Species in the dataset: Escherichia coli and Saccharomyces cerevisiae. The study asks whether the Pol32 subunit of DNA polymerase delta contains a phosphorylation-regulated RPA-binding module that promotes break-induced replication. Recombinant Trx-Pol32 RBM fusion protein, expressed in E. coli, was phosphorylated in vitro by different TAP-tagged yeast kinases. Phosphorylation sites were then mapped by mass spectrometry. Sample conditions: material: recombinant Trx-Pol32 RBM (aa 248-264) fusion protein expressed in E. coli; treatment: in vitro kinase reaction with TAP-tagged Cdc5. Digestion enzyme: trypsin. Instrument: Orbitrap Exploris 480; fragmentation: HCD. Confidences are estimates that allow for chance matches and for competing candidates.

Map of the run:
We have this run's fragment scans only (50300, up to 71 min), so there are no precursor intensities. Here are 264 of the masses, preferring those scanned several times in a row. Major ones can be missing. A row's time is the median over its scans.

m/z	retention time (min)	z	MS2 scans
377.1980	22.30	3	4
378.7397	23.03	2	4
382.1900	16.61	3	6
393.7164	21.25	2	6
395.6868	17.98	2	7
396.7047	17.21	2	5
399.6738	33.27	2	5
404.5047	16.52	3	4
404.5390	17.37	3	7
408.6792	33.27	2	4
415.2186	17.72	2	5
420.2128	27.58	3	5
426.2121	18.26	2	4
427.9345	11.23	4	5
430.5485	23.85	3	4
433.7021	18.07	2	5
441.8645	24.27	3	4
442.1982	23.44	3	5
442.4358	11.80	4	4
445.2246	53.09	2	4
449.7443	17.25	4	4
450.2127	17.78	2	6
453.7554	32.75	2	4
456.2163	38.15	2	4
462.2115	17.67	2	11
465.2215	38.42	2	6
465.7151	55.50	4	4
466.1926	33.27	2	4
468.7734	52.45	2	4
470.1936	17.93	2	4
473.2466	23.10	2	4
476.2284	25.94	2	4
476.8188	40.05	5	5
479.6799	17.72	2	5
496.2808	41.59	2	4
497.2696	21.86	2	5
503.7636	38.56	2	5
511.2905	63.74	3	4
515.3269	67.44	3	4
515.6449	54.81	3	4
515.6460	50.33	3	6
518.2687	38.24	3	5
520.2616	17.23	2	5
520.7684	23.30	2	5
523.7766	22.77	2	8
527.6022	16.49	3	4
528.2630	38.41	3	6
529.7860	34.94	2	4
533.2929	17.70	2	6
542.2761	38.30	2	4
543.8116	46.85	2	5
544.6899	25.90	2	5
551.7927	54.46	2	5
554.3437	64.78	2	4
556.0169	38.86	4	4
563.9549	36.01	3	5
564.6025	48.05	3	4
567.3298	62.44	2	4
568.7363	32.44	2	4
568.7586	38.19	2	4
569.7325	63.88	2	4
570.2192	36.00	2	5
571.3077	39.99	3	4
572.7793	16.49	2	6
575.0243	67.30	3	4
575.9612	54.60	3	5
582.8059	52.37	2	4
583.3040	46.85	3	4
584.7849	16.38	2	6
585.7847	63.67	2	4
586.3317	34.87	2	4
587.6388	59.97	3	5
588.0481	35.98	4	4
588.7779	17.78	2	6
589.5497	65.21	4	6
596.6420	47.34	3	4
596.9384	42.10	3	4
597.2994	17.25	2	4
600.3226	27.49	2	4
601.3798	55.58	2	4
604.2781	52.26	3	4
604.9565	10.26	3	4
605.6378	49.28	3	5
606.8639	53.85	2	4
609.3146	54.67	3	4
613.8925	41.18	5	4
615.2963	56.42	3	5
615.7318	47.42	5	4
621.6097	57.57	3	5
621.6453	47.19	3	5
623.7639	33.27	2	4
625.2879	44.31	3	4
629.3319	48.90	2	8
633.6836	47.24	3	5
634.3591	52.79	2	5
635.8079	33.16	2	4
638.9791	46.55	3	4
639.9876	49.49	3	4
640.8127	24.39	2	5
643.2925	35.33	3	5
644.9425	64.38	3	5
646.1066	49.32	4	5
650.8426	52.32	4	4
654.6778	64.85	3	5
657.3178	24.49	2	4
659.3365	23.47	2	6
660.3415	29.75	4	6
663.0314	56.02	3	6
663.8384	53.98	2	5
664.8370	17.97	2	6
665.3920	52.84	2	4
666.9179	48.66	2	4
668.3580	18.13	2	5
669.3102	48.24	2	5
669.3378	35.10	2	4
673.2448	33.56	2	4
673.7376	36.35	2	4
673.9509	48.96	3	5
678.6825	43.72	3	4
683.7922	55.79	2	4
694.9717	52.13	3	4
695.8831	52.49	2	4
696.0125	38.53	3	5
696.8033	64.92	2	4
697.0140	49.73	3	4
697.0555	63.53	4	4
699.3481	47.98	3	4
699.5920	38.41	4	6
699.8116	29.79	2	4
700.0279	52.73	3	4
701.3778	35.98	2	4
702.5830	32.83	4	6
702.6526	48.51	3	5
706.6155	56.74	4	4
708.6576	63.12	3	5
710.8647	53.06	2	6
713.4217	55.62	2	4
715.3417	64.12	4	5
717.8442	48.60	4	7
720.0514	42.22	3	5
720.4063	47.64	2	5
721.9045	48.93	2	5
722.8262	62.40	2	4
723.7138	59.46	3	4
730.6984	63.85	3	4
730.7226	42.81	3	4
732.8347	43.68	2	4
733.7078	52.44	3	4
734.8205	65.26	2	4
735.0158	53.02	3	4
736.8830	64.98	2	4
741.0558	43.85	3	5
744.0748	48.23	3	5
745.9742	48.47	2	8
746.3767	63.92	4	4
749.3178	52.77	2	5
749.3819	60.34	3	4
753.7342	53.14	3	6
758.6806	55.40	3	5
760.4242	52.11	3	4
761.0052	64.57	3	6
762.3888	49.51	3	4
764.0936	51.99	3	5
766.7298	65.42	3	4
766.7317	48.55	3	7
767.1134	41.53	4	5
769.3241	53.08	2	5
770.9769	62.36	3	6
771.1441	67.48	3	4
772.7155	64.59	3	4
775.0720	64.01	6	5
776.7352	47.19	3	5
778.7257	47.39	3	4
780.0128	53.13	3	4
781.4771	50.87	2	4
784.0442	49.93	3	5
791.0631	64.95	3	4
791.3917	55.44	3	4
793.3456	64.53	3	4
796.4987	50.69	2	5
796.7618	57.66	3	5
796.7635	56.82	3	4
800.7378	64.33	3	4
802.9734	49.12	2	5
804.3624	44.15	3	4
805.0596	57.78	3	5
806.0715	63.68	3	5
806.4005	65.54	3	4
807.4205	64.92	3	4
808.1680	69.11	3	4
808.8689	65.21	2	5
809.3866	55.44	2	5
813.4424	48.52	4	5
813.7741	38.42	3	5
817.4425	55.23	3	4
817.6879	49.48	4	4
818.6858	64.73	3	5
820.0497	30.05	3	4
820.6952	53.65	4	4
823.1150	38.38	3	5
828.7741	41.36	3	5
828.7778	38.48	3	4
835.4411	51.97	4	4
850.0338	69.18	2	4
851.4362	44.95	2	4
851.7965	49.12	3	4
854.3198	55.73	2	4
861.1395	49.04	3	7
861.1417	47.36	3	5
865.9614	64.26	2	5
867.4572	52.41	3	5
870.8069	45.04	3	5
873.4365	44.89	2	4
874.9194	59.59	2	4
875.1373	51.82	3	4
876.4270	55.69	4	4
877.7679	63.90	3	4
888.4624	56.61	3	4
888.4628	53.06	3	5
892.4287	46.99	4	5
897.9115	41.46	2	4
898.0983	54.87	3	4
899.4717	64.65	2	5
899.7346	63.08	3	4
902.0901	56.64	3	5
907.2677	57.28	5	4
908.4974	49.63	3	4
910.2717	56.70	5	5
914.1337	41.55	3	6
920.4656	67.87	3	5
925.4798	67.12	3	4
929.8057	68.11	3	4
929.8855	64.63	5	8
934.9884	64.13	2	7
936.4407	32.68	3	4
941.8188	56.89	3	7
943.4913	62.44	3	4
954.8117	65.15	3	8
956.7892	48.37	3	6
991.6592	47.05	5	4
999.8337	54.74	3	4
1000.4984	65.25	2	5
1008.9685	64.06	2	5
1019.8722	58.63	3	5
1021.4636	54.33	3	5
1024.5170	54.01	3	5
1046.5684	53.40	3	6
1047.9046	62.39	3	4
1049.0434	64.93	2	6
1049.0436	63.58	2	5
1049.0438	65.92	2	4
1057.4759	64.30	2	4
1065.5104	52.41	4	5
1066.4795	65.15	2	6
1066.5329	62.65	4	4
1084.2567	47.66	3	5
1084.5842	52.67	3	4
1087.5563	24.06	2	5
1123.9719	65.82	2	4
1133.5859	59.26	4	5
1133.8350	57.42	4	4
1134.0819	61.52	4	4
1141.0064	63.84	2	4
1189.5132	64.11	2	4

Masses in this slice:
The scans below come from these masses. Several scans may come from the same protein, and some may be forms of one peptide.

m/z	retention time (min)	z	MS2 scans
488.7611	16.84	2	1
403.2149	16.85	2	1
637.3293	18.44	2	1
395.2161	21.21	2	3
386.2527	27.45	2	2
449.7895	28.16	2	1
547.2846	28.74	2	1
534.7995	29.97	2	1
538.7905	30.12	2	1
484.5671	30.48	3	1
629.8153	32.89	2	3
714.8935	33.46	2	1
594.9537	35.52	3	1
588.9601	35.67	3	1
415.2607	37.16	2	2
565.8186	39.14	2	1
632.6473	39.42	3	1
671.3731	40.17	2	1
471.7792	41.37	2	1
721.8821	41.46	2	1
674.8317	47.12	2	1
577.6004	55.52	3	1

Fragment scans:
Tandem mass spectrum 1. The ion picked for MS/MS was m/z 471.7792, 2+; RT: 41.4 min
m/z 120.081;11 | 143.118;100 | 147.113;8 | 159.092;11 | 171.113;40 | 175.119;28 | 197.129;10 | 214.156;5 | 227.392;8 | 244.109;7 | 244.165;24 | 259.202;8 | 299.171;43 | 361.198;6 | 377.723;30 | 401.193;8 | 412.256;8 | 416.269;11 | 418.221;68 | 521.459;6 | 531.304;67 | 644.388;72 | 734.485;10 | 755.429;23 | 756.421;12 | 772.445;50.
Marked peaks: 175.12: y1 | 361.20: y2 | 418.22: y3 | 531.30: y4 | 644.39: y5 | 772.45: y6 | 171.11: b2 | 299.17: b3 | 412.26: b4 | 401.19: y3-NH3 | 143.12: a2 | 244.11: int(GW) | 159.09: imm(W)
Proposed peptides:
1. GLQLIGWR (secure)

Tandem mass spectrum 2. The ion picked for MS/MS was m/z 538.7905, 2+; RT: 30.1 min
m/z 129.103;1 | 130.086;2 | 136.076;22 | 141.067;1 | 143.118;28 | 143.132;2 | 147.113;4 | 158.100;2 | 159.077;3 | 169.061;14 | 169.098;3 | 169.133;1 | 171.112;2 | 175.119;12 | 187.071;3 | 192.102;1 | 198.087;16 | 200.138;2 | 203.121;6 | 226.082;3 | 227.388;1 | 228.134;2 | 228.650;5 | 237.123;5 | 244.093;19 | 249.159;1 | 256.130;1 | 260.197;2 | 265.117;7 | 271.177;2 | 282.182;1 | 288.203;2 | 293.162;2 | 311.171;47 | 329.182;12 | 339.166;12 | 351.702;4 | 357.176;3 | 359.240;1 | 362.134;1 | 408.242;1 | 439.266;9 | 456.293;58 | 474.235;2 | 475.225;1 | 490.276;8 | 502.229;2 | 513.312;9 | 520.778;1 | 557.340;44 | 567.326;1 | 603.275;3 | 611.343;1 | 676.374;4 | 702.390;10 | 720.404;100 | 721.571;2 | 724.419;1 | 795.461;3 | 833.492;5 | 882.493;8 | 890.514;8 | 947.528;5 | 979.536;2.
Marked peaks: 175.12: y1 | 288.20: y2 | 359.24: y3 | 456.29: y4 | 557.34: y5 | 720.40: y6 | 833.49: y7 | 890.51: y8 | 947.53: y9 | 187.07: b2 | 244.09: b3 | 357.18: b4 | 271.18: y2-NH3 | 439.27: y4-NH3 | 702.39: y6-H2O | 351.70: y6-H2O++ | 408.24: y7-H2O++ | 169.06: b2-H2O | 226.08: b3-H2O | 339.17: b4-H2O | 502.23: b5-H2O | 603.28: b6-H2O | 159.08: a2 | 329.18: a4 | 143.12: int(GI-CO) | 169.10: int(PA) | 171.11: int(GI) | 228.13: int(GGI) | 237.12: int(YT-CO) | 265.12: int(YT) | 282.18: int(PAL) | 136.08: imm(Y)
Proposed peptides:
1. EGGIYTPALR (secure)

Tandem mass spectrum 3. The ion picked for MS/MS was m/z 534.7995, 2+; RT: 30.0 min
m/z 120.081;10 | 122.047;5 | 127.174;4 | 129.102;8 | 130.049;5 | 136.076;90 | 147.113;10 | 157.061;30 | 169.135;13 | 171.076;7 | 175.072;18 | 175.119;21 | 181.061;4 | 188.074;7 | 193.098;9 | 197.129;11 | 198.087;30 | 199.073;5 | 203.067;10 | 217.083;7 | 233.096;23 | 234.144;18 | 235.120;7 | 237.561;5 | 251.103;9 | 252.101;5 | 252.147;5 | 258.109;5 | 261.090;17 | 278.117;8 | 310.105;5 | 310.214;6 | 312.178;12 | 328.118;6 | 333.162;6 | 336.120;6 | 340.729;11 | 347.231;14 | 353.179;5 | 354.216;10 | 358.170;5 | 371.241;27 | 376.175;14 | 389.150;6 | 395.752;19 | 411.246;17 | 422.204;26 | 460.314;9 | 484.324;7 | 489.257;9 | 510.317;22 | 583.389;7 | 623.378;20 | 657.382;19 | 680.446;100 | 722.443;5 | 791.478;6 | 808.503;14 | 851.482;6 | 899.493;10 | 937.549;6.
Marked peaks: 175.12: y1 | 371.24: y3 | 484.32: y4 | 583.39: y5 | 680.45: y6 | 340.73: y6++ | 808.50: y7 | 937.55: y8 | 261.09: b2 | 389.15: b3 | 354.22: y3-NH3 | 791.48: y7-NH3 | 233.10: a2 | 310.21: int(PVI)
Proposed peptides:
1. MEQPVIPVR (secure)

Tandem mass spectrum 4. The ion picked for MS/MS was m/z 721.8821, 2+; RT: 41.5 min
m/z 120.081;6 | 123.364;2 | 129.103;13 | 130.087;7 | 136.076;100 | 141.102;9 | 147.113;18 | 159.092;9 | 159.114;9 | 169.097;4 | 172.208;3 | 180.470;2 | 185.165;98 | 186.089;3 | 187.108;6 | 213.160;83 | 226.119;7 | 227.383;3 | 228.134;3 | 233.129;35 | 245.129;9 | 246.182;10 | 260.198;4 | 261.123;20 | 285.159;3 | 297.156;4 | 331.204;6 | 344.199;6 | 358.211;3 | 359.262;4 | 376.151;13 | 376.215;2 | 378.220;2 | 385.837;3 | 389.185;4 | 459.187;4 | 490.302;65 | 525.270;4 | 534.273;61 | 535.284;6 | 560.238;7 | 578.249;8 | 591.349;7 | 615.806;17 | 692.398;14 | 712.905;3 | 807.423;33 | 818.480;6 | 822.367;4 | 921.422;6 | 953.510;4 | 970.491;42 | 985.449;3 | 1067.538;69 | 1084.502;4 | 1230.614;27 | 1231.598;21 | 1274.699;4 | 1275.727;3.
Marked peaks: 147.11: y1 | 246.18: y2 | 490.30: y4 | 591.35: y5 | 692.40: y6 | 807.42: y7 | 970.49: y8 | 1067.54: y9 | 534.27: y9++ | 1230.61: y10 | 615.81: y10++ | 213.16: b2 | 129.10: y1-H2O | 130.09: y1-NH3 | 525.27: y9-H2O++ | 358.21: b3-H2O | 185.17: a2 | 233.13: int(YP-CO) | 245.13: int(PF) | 261.12: int(YP) | 344.20: int(PFV) | 376.15: int(PYD) | 578.25: int(PYDTT) | 120.08: imm(F) | 136.08: imm(Y)
Proposed peptides:
1. IVYPYDTTPFVK (secure)

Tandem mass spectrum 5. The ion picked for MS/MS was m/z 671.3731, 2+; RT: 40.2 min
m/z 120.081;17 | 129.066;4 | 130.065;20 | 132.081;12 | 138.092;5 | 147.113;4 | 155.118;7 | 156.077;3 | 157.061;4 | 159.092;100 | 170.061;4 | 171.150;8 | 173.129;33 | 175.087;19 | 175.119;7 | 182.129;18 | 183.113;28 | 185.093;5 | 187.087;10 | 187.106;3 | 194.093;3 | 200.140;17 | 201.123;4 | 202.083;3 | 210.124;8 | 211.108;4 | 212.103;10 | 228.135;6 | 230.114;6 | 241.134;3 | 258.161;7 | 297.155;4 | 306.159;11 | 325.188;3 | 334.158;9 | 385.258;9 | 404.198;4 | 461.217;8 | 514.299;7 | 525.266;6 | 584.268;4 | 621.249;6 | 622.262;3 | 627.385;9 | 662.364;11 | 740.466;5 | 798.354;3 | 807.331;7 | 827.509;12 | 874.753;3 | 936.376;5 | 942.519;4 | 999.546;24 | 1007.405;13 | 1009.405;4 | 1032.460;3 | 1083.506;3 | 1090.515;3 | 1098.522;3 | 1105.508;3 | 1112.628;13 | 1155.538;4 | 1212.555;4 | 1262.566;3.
Marked peaks: 175.12: y1 | 385.26: y3 | 514.30: y4 | 627.39: y5 | 740.47: y6 | 827.51: y7 | 942.52: y8 | 999.55: y9 | 1112.63: y10 | 230.11: b2 | 212.10: b2-H2O | 325.19: b3-H2O | 584.27: b6-H2O | 662.36: prec-H2O++
Proposed peptides:
1. QTIGDSIIEPLR (secure)

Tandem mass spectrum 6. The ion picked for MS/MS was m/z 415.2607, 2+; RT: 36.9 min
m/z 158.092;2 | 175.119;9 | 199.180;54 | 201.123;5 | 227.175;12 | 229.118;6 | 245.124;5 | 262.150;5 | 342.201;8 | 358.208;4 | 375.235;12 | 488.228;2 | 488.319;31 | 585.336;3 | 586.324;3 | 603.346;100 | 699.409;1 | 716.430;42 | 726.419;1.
Marked peaks: 175.12: y1 | 375.24: y3 | 488.32: y4 | 603.35: y5 | 716.43: y6 | 227.18: b2 | 342.20: b3 | 158.09: y1-NH3 | 358.21: y3-NH3 | 585.34: y5-H2O | 586.32: y5-NH3 | 699.41: y6-NH3 | 199.18: a2 | 201.12: int(IS) | 229.12: int(LD)
Proposed peptides:
1. LLDISLR (uncertain)
2. IIDISLR (uncertain)
Leucine and isoleucine cannot be told apart here.

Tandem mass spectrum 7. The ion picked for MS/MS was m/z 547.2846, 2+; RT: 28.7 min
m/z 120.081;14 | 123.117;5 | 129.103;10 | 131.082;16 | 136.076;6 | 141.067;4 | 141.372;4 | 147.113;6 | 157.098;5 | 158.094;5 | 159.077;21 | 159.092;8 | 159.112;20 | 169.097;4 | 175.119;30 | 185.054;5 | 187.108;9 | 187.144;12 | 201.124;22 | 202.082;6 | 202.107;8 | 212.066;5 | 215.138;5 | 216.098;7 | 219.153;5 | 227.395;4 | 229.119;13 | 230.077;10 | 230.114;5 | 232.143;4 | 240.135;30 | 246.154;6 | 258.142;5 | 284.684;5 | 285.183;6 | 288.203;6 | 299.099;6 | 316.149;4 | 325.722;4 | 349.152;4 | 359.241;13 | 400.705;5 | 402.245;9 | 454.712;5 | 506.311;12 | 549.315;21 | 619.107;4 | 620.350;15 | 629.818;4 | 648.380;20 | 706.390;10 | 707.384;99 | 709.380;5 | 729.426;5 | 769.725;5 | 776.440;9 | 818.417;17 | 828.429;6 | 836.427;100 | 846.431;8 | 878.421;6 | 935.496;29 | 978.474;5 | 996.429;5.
Marked peaks: 175.12: y1 | 288.20: y2 | 359.24: y3 | 506.31: y4 | 620.35: y5 | 707.38: y6 | 836.43: y7 | 935.50: y8 | 159.08: b2 | 258.14: b3 | 158.09: y1-NH3 | 818.42: y7-H2O | 141.07: b2-H2O | 240.14: b3-H2O | 131.08: a2 | 159.11: int(SV-CO) | 169.10: int(SV-H2O) | 187.11: int(SV) | 201.12: int(VE-CO) | 202.08: int(SN) | 229.12: int(VE) | 316.15: int(SVE) | 349.15: int(SNF) | 120.08: imm(F)
Proposed peptides:
1. ASVESNFALR (secure)

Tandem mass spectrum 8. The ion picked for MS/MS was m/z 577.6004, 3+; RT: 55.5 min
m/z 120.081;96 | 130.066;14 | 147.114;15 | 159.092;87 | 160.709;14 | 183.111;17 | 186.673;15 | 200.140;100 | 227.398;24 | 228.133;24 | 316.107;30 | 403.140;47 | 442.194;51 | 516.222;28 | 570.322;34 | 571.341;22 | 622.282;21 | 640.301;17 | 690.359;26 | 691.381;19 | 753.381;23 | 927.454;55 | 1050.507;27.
Marked peaks: no assignments
Proposed peptides: no confident match

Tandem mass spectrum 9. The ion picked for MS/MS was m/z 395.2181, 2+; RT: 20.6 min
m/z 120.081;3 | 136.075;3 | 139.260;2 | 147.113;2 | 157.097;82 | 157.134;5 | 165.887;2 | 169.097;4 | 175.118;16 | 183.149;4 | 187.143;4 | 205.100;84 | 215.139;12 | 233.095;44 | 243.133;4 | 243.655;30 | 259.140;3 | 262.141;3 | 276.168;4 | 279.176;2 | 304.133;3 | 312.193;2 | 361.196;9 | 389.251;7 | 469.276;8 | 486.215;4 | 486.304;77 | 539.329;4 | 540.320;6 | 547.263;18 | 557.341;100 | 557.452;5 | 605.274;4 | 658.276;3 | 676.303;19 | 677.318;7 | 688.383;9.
Marked peaks: 175.12: y1 | 276.17: y2 | 389.25: y3 | 486.30: y4 | 243.66: y4++ | 557.34: y5 | 279.18: y5++ | 688.38: y6 | 233.10: b2 | 304.13: b3 | 259.14: y2-NH3 | 469.28: y4-NH3 | 539.33: y5-H2O | 205.10: a2 | 169.10: int(AP) | 187.14: int(LT-CO) | 215.14: int(LT) | 312.19: int(PLT)
Proposed peptides:
1. TMAPLTR (secure)

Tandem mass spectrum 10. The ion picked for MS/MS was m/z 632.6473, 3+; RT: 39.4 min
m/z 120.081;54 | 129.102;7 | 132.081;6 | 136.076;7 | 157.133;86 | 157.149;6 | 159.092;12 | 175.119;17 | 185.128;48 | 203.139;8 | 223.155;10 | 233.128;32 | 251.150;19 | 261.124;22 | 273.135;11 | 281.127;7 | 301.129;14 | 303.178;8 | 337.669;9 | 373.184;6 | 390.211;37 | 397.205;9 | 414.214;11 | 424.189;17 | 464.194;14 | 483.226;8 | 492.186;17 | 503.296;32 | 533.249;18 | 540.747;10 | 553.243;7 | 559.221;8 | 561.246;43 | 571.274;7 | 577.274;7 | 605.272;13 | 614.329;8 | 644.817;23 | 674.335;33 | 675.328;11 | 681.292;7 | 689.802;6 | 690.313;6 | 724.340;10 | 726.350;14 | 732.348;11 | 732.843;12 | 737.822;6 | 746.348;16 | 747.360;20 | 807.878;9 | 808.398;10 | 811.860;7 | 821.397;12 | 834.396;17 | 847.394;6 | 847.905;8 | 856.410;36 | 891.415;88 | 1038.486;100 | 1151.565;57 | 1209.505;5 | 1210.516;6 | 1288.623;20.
Marked peaks: 175.12: y1 | 303.18: y2 | 390.21: y3 | 503.30: y4 | 747.36: y6 | 834.40: y7 | 891.42: y8 | 1038.49: y9 | 1151.57: y10 | 1288.62: y11 | 644.82: y11++ | 726.35: y12++ | 807.88: y13++ | 856.41: y14++ | 571.27: y14+++ | 185.13: b2 | 373.18: b6++ | 614.33: y5-H2O | 847.39: y14-H2O++ | 847.91: y14-NH3++ | 157.13: a2 | 223.16: int(HL-CO) | 233.13: int(PY-CO) | 251.15: int(HL) | 261.12: int(PY) | 273.14: int(YH-CO) | 301.13: int(YH) | 414.21: int(YHL) | 424.19: int(PYY) | 464.19: int(YYH) | 561.25: int(PYYH) | 577.27: int(YYHL) | 674.34: int(PYYHL) | 821.40: int(PYYHLF) | 120.08: imm(F) | 136.08: imm(Y)
Proposed peptides:
1. IAPYYHLFGSDELSQR (secure)

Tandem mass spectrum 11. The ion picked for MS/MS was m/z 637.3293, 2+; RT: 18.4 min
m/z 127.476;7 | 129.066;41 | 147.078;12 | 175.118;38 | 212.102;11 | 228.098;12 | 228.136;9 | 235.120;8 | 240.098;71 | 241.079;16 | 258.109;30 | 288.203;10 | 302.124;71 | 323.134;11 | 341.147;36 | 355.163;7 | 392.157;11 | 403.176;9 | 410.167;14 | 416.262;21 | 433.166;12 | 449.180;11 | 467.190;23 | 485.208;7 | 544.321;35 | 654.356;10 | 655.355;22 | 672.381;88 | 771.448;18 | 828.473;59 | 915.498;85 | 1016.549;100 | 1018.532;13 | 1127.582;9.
Marked peaks: 175.12: y1 | 288.20: y2 | 416.26: y3 | 544.32: y4 | 672.38: y5 | 771.45: y6 | 828.47: y7 | 915.50: y8 | 1016.55: y9 | 258.11: b2 | 655.36: y5-NH3 | 1127.58: y10-NH3 | 240.10: b2-H2O | 241.08: b2-NH3 | 341.15: b3-H2O | 228.14: int(VQ)
Proposed peptides:
1. EQTSGVQQQIR (secure)

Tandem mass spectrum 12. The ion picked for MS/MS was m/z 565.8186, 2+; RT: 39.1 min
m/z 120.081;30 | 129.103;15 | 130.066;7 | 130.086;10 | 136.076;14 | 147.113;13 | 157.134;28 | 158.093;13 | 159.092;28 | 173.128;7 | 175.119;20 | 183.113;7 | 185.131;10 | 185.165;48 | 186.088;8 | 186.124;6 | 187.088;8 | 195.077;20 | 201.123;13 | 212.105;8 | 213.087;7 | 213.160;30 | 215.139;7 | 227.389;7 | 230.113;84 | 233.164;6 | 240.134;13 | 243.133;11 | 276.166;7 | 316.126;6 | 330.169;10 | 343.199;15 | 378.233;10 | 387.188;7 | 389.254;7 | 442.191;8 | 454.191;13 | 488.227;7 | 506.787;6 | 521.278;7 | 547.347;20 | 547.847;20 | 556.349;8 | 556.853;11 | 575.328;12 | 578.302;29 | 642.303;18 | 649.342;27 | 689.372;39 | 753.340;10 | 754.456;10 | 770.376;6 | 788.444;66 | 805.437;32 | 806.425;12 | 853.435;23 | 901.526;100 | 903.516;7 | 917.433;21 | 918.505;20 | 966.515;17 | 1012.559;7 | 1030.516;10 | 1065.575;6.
Marked peaks: 175.12: y1 | 276.17: y2 | 389.25: y3 | 575.33: y4 | 689.37: y5 | 788.44: y6 | 901.53: y7 | 230.11: b2 | 343.20: b3 | 158.09: y1-NH3 | 1012.56: y8-NH3 | 506.79: y8-NH3++ | 212.11: b2-H2O | 213.09: b2-NH3 | 159.09: imm(W)
Proposed peptides:
1. TQIVNWLTR (secure)

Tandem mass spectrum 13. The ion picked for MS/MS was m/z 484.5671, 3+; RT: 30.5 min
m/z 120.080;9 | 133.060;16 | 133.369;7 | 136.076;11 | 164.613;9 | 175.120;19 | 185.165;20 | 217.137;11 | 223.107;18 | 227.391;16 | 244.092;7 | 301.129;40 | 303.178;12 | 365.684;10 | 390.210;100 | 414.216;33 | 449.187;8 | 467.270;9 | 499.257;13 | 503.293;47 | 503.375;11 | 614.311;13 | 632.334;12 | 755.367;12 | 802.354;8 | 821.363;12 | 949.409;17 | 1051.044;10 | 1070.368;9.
Relative to scan 10, this peptide measures about 444.24 Da lighter. Recurring here: scan 10's y1, y2, y3 and y4.
Marked peaks: 175.12: y1 | 303.18: y2 | 390.21: y3 | 503.29: y4 | 632.33: y5 | 301.13: b2 | 414.22: b3 | 949.41: b8 | 802.35: b7-H2O | 120.08: imm(F) | 136.08: imm(Y)
Proposed peptides:
1. YHLFGSDELSQR (secure)

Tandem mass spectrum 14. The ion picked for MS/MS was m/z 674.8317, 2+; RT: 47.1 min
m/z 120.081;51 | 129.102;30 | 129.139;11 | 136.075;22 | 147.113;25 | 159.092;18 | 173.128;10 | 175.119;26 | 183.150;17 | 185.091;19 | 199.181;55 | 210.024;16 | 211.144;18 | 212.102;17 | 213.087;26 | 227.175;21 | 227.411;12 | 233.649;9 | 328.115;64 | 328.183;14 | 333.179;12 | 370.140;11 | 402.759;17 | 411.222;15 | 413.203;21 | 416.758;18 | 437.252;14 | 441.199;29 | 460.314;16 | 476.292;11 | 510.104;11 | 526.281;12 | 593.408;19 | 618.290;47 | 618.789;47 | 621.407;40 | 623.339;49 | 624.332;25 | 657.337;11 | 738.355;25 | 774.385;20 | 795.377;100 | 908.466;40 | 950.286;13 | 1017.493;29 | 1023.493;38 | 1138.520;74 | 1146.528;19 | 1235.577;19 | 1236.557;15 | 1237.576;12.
Marked peaks: 175.12: y1 | 437.25: y3 | 738.36: y5 | 795.38: y6 | 908.47: y7 | 1023.49: y8 | 1138.52: y9 | 1235.58: y10 | 618.29: y10++ | 211.14: b2 | 441.20: b4 | 183.15: a2 | 413.20: a4 | 185.09: int(PD-CO) | 213.09: int(PD) | 328.12: int(PDD) | 136.08: imm(Y) | 159.09: imm(W) | 618.79: y10++ isotope
Proposed peptides:
1. LPDDIGDWYVR (secure)

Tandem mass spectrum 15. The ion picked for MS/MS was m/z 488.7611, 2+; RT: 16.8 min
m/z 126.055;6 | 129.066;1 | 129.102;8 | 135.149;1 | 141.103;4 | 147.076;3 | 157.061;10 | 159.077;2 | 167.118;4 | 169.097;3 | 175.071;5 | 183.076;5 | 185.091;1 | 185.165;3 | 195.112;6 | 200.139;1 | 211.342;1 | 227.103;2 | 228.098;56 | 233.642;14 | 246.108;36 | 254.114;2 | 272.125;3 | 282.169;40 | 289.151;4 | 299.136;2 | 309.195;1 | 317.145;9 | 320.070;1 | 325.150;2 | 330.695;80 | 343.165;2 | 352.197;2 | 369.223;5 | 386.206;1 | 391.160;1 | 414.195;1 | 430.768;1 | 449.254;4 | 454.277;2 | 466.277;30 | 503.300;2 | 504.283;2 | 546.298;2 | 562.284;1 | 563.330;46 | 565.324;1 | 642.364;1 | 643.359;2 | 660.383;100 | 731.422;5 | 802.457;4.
Marked peaks: 369.22: y3 | 466.28: y4 | 563.33: y5 | 282.17: y5++ | 660.38: y6 | 330.70: y6++ | 731.42: y7 | 802.46: y8 | 175.07: b2 | 246.11: b3 | 317.15: b4 | 414.20: b5 | 352.20: y3-NH3 | 449.25: y4-NH3 | 546.30: y5-NH3 | 643.36: y6-NH3 | 157.06: b2-H2O | 228.10: b3-H2O | 299.14: b4-H2O | 147.08: a2 | 289.15: a4 | 386.21: a5 | 141.10: int(AP-CO) | 159.08: int(SA) | 167.12: int(PP-CO) | 169.10: int(AP) | 195.11: int(PP)
Proposed peptides:
1. SSAAPPPPPR (probable)

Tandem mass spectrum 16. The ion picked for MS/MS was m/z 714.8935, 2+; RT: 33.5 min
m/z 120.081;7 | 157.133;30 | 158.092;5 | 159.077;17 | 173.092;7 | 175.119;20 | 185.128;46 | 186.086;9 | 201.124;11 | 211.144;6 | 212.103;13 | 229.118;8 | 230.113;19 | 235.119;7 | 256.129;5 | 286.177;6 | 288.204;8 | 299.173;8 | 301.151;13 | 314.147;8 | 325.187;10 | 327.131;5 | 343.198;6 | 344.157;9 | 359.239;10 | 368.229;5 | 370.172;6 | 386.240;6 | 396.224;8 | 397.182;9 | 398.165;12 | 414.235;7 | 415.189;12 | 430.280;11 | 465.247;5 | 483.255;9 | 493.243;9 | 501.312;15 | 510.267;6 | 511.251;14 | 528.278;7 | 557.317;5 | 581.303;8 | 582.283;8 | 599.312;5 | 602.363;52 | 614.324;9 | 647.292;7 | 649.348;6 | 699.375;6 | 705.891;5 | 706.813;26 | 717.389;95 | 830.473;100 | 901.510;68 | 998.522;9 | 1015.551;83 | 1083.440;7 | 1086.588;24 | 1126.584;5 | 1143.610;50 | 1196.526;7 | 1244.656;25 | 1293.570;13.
Marked peaks: 175.12: y1 | 288.20: y2 | 359.24: y3 | 430.28: y4 | 501.31: y5 | 602.36: y6 | 717.39: y7 | 830.47: y8 | 901.51: y9 | 1015.55: y10 | 1086.59: y11 | 1143.61: y12 | 1244.66: y13 | 185.13: b2 | 286.18: b3 | 343.20: b4 | 414.24: b5 | 528.28: b6 | 599.31: b7 | 158.09: y1-NH3 | 699.38: y7-H2O | 998.52: y10-NH3 | 1126.58: y12-NH3 | 614.32: y13-NH3++ | 649.35: y14-H2O++ | 325.19: b4-H2O | 396.22: b5-H2O | 510.27: b6-H2O | 511.25: b6-NH3 | 581.30: b7-H2O | 582.28: b7-NH3 | 157.13: a2 | 386.24: a5 | 705.89: prec-H2O++ | 159.08: int(TG) | 173.09: int(AT) | 186.09: int(AN) | 201.12: int(LD-CO) | 212.10: int(ATG-H2O) | 229.12: int(LD) | 230.11: int(ATG) | 299.17: int(NAL) | 301.15: int(ATGA) | 314.15: int(GANA) | 344.16: int(TGAN)
Proposed peptides:
1. LATGANALDTAAAIR (secure)

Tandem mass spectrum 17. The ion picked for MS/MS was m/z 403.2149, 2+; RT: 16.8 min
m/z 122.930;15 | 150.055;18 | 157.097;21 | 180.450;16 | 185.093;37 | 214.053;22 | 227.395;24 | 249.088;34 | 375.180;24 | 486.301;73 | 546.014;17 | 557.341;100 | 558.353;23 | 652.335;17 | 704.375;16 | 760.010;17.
Compared with scan 9, this peptide measures about 15.99 Da heavier. Recurring here: that scan's y4 and y5. Moved by the same mass: that scan's b2 to 249.09, y6 to 704.38.
Marked peaks: 486.30: y4 | 557.34: y5 | 704.38: y6 | 249.09: b2 | 185.09: b2-CH4SO
Proposed peptides:
1. TM(ox)APLTR (secure)

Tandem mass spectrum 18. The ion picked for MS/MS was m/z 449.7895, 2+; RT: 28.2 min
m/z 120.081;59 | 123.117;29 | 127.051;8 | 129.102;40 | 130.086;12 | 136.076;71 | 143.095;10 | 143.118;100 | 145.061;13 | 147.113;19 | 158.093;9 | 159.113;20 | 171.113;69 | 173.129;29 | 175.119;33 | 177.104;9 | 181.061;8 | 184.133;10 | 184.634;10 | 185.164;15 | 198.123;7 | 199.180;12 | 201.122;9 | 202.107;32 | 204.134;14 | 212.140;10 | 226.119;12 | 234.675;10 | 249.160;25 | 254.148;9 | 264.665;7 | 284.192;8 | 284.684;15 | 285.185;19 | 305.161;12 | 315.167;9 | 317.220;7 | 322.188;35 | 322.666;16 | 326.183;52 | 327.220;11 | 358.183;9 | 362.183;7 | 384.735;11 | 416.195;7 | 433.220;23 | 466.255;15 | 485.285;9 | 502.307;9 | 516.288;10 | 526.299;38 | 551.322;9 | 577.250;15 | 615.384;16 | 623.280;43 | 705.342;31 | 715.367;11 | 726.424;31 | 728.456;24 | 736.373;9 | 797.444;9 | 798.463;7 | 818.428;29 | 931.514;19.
Marked peaks: 147.11: y1 | 317.22: y3 | 502.31: y5 | 615.38: y6 | 728.46: y7 | 171.11: b2 | 284.19: b3 | 129.10: y1-H2O | 130.09: y1-NH3 | 143.12: a2
Proposed peptides:
1. AVILNAGIK (probable)

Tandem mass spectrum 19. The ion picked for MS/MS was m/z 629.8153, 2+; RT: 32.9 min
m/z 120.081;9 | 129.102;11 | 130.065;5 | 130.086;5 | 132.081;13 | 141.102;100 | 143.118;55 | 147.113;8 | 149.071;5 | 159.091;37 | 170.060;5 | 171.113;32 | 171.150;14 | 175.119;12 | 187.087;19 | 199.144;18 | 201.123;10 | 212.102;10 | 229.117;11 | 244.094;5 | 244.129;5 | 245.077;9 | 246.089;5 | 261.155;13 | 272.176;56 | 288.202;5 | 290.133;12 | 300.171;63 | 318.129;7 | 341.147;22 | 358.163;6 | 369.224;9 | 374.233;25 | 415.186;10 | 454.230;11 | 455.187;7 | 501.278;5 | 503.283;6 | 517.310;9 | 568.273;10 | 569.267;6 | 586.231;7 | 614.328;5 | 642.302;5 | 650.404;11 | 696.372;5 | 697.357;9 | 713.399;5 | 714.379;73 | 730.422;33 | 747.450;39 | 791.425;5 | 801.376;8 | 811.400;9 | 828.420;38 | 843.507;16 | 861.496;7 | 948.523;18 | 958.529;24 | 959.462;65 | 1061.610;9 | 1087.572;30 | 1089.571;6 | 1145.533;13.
Marked peaks: 147.11: y1 | 261.16: y2 | 503.28: y4 | 714.38: y6 | 828.42: y7 | 959.46: y8 | 1145.53: y9 | 300.17: b2 | 642.30: b5 | 129.10: y1-H2O | 130.09: y1-NH3 | 244.13: y2-NH3 | 696.37: y6-H2O | 697.36: y6-NH3 | 811.40: y7-NH3 | 272.18: a2 | 341.15: int(PNE) | 454.23: int(PNEL) | 455.19: int(NPNE) | 568.27: int(PNELN) | 159.09: imm(W)
Proposed peptides:
1. IWMNPNELNK (secure)
Likely co-fragmented peptide: AVEDLVNTQIR [z=2] - 171.11: b2 | 175.12: y1 | 288.20: y2 | 517.31: y4 | 730.42: y6 | 843.51: y7 | 958.53: y8 | 1087.57: y9

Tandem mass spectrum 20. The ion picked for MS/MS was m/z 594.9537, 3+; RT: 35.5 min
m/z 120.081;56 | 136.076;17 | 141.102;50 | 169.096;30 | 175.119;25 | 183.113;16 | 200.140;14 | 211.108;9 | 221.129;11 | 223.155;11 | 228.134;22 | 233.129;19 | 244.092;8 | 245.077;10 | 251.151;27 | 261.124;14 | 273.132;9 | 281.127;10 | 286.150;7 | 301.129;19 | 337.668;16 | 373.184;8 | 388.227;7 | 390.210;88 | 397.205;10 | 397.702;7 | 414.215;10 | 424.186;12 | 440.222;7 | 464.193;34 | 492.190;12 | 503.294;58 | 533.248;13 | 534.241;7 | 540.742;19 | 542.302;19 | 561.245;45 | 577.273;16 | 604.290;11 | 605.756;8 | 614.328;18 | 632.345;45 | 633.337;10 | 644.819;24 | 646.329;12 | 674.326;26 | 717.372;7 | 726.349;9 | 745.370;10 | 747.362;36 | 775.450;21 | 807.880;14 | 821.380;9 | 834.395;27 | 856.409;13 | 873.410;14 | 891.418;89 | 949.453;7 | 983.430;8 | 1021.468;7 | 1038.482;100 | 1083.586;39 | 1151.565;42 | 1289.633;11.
Against scan 10, the neutral mass is about 113.08 Da lighter. Recurring here: scan 10's y7, y8, y9, y10, y11++, y12++, y13++ and y14++.
Marked peaks: 175.12: y1 | 390.21: y3 | 503.29: y4 | 632.35: y5 | 747.36: y6 | 834.40: y7 | 891.42: y8 | 1038.48: y9 | 1151.57: y10 | 644.82: y11++ | 726.35: y12++ | 807.88: y13++ | 856.41: y14++ | 169.10: b2 | 745.37: b6 | 373.18: b6++ | 949.45: b8 | 286.15: y2-NH3 | 614.33: y5-H2O | 873.41: y8-H2O | 1021.47: y9-NH3 | 141.10: a2 | 717.37: a6 | 223.16: int(HL-CO) | 233.13: int(PY-CO) | 245.08: int(DE) | 251.15: int(HL) | 261.12: int(PY) | 273.13: int(YH-CO) | 301.13: int(YH) | 414.22: int(YHL) | 424.19: int(PYY) | 464.19: int(YYH) | 561.25: int(PYYH) | 577.27: int(YYHL) | 674.33: int(PYYHL) | 120.08: imm(F) | 136.08: imm(Y)
Proposed peptides:
1. APYYHLFGSDELSQR (secure)

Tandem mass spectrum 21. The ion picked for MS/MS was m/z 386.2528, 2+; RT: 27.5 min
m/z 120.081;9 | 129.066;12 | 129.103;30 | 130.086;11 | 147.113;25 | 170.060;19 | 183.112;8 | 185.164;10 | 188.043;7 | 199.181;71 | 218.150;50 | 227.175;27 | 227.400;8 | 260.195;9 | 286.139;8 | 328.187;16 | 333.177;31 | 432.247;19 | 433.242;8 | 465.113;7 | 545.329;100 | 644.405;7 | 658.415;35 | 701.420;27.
Marked peaks: 147.11: y1 | 218.15: y2 | 333.18: y3 | 432.25: y4 | 545.33: y5 | 658.42: y6 | 227.18: b2 | 129.10: y1-H2O | 130.09: y1-NH3 | 199.18: a2 | 286.14: int(VDA) | 328.19: int(IVD)
Proposed peptides:
1. ILIVDAK (secure)

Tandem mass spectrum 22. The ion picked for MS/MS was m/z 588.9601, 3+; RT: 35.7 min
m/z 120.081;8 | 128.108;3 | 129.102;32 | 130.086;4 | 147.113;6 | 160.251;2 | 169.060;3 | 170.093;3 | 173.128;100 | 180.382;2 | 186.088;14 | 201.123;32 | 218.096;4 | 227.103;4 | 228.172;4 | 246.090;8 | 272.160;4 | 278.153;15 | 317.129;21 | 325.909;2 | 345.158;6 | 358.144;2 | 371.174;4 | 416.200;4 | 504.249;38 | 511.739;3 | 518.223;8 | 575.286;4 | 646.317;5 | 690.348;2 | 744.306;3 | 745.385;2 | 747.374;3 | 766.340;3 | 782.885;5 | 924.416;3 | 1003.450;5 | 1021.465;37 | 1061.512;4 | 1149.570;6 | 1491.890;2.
Marked peaks: 147.11: y1 | 278.15: y2 | 504.25: y4 | 766.34: y6 | 924.42: y8 | 1021.47: y9 | 1149.57: y10 | 575.29: y10++ | 690.35: y12++ | 747.37: y13++ | 782.89: y14++ | 201.12: b2 | 272.16: b3 | 129.10: y1-H2O | 130.09: y1-NH3 | 1003.45: y9-H2O | 173.13: a2 | 186.09: int(AN) | 218.10: int(NM-CO) | 227.10: int(PE) | 228.17: int(VK) | 246.09: int(NM) | 317.13: int(ANM) | 345.16: int(NMV) | 358.14: int(PEM) | 416.20: int(ANMV) | 518.22: int(PGTFD) | 120.08: imm(F)
Proposed peptides:
1. SLANMVKPGTFDPEMK (secure)

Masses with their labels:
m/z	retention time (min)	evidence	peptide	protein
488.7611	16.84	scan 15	SSAAPPPPPR	ABP1
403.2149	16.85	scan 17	TM(ox)APLTR	ycdY
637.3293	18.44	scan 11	EQTSGVQQQIR	helD
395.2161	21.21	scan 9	TMAPLTR	ycdY
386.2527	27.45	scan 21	ILIVDAK	mcrC
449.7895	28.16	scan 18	AVILNAGIK	helD
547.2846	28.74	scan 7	ASVESNFALR	nuoG
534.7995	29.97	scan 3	MEQPVIPVR	mcrC
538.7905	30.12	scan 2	EGGIYTPALR	nuoG
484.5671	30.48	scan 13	YHLFGSDELSQR	nuoG
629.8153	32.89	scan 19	IWMNPNELNK	acrB
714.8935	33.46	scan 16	LATGANALDTAAAIR	acrB
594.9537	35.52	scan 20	APYYHLFGSDELSQR	nuoG
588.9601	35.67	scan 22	SLANMVKPGTFDPEMK	zipA
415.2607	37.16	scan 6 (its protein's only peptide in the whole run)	LLDISLR (I or L uncertain)	BUB2 (or a close relative) (rests on one peptide)
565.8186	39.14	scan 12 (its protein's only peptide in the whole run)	TQIVNWLTR	dhaL (rests on one peptide)
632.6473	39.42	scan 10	IAPYYHLFGSDELSQR	nuoG
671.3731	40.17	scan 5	QTIGDSIIEPLR	gsiA
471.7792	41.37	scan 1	GLQLIGWR	wecG
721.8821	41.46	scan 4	IVYPYDTTPFVK	acrB
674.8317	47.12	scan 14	LPDDIGDWYVR	acrB
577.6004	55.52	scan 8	unlabelled	-

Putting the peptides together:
- Scans 2, 7, 10, 13 and 20: 5 peptides of NADH-quinone oxidoreductase subunit G (nuoG, Q8XCX2). These scans cover residues 320-329, 358-367 and 812-827 of its 908 residues.
- Scans 3 and 21: 2 peptides of Type IV methyl-directed restriction enzyme EcoKMcrBC (mcrC, P15006). These scans cover residues 1-9 and 253-259 of its 348 residues.
- Scans 4, 14, 16 and 19: 4 peptides of Multidrug efflux pump subunit AcrB (acrB, P31224). These scans cover residues 186-195, 293-307, 323-334 and 782-792 of its 1049 residues.
- Scans 11 and 18: 2 peptides of DNA helicase IV (helD, P15038). These scans cover residues 20-28 and 123-133 of its 684 residues.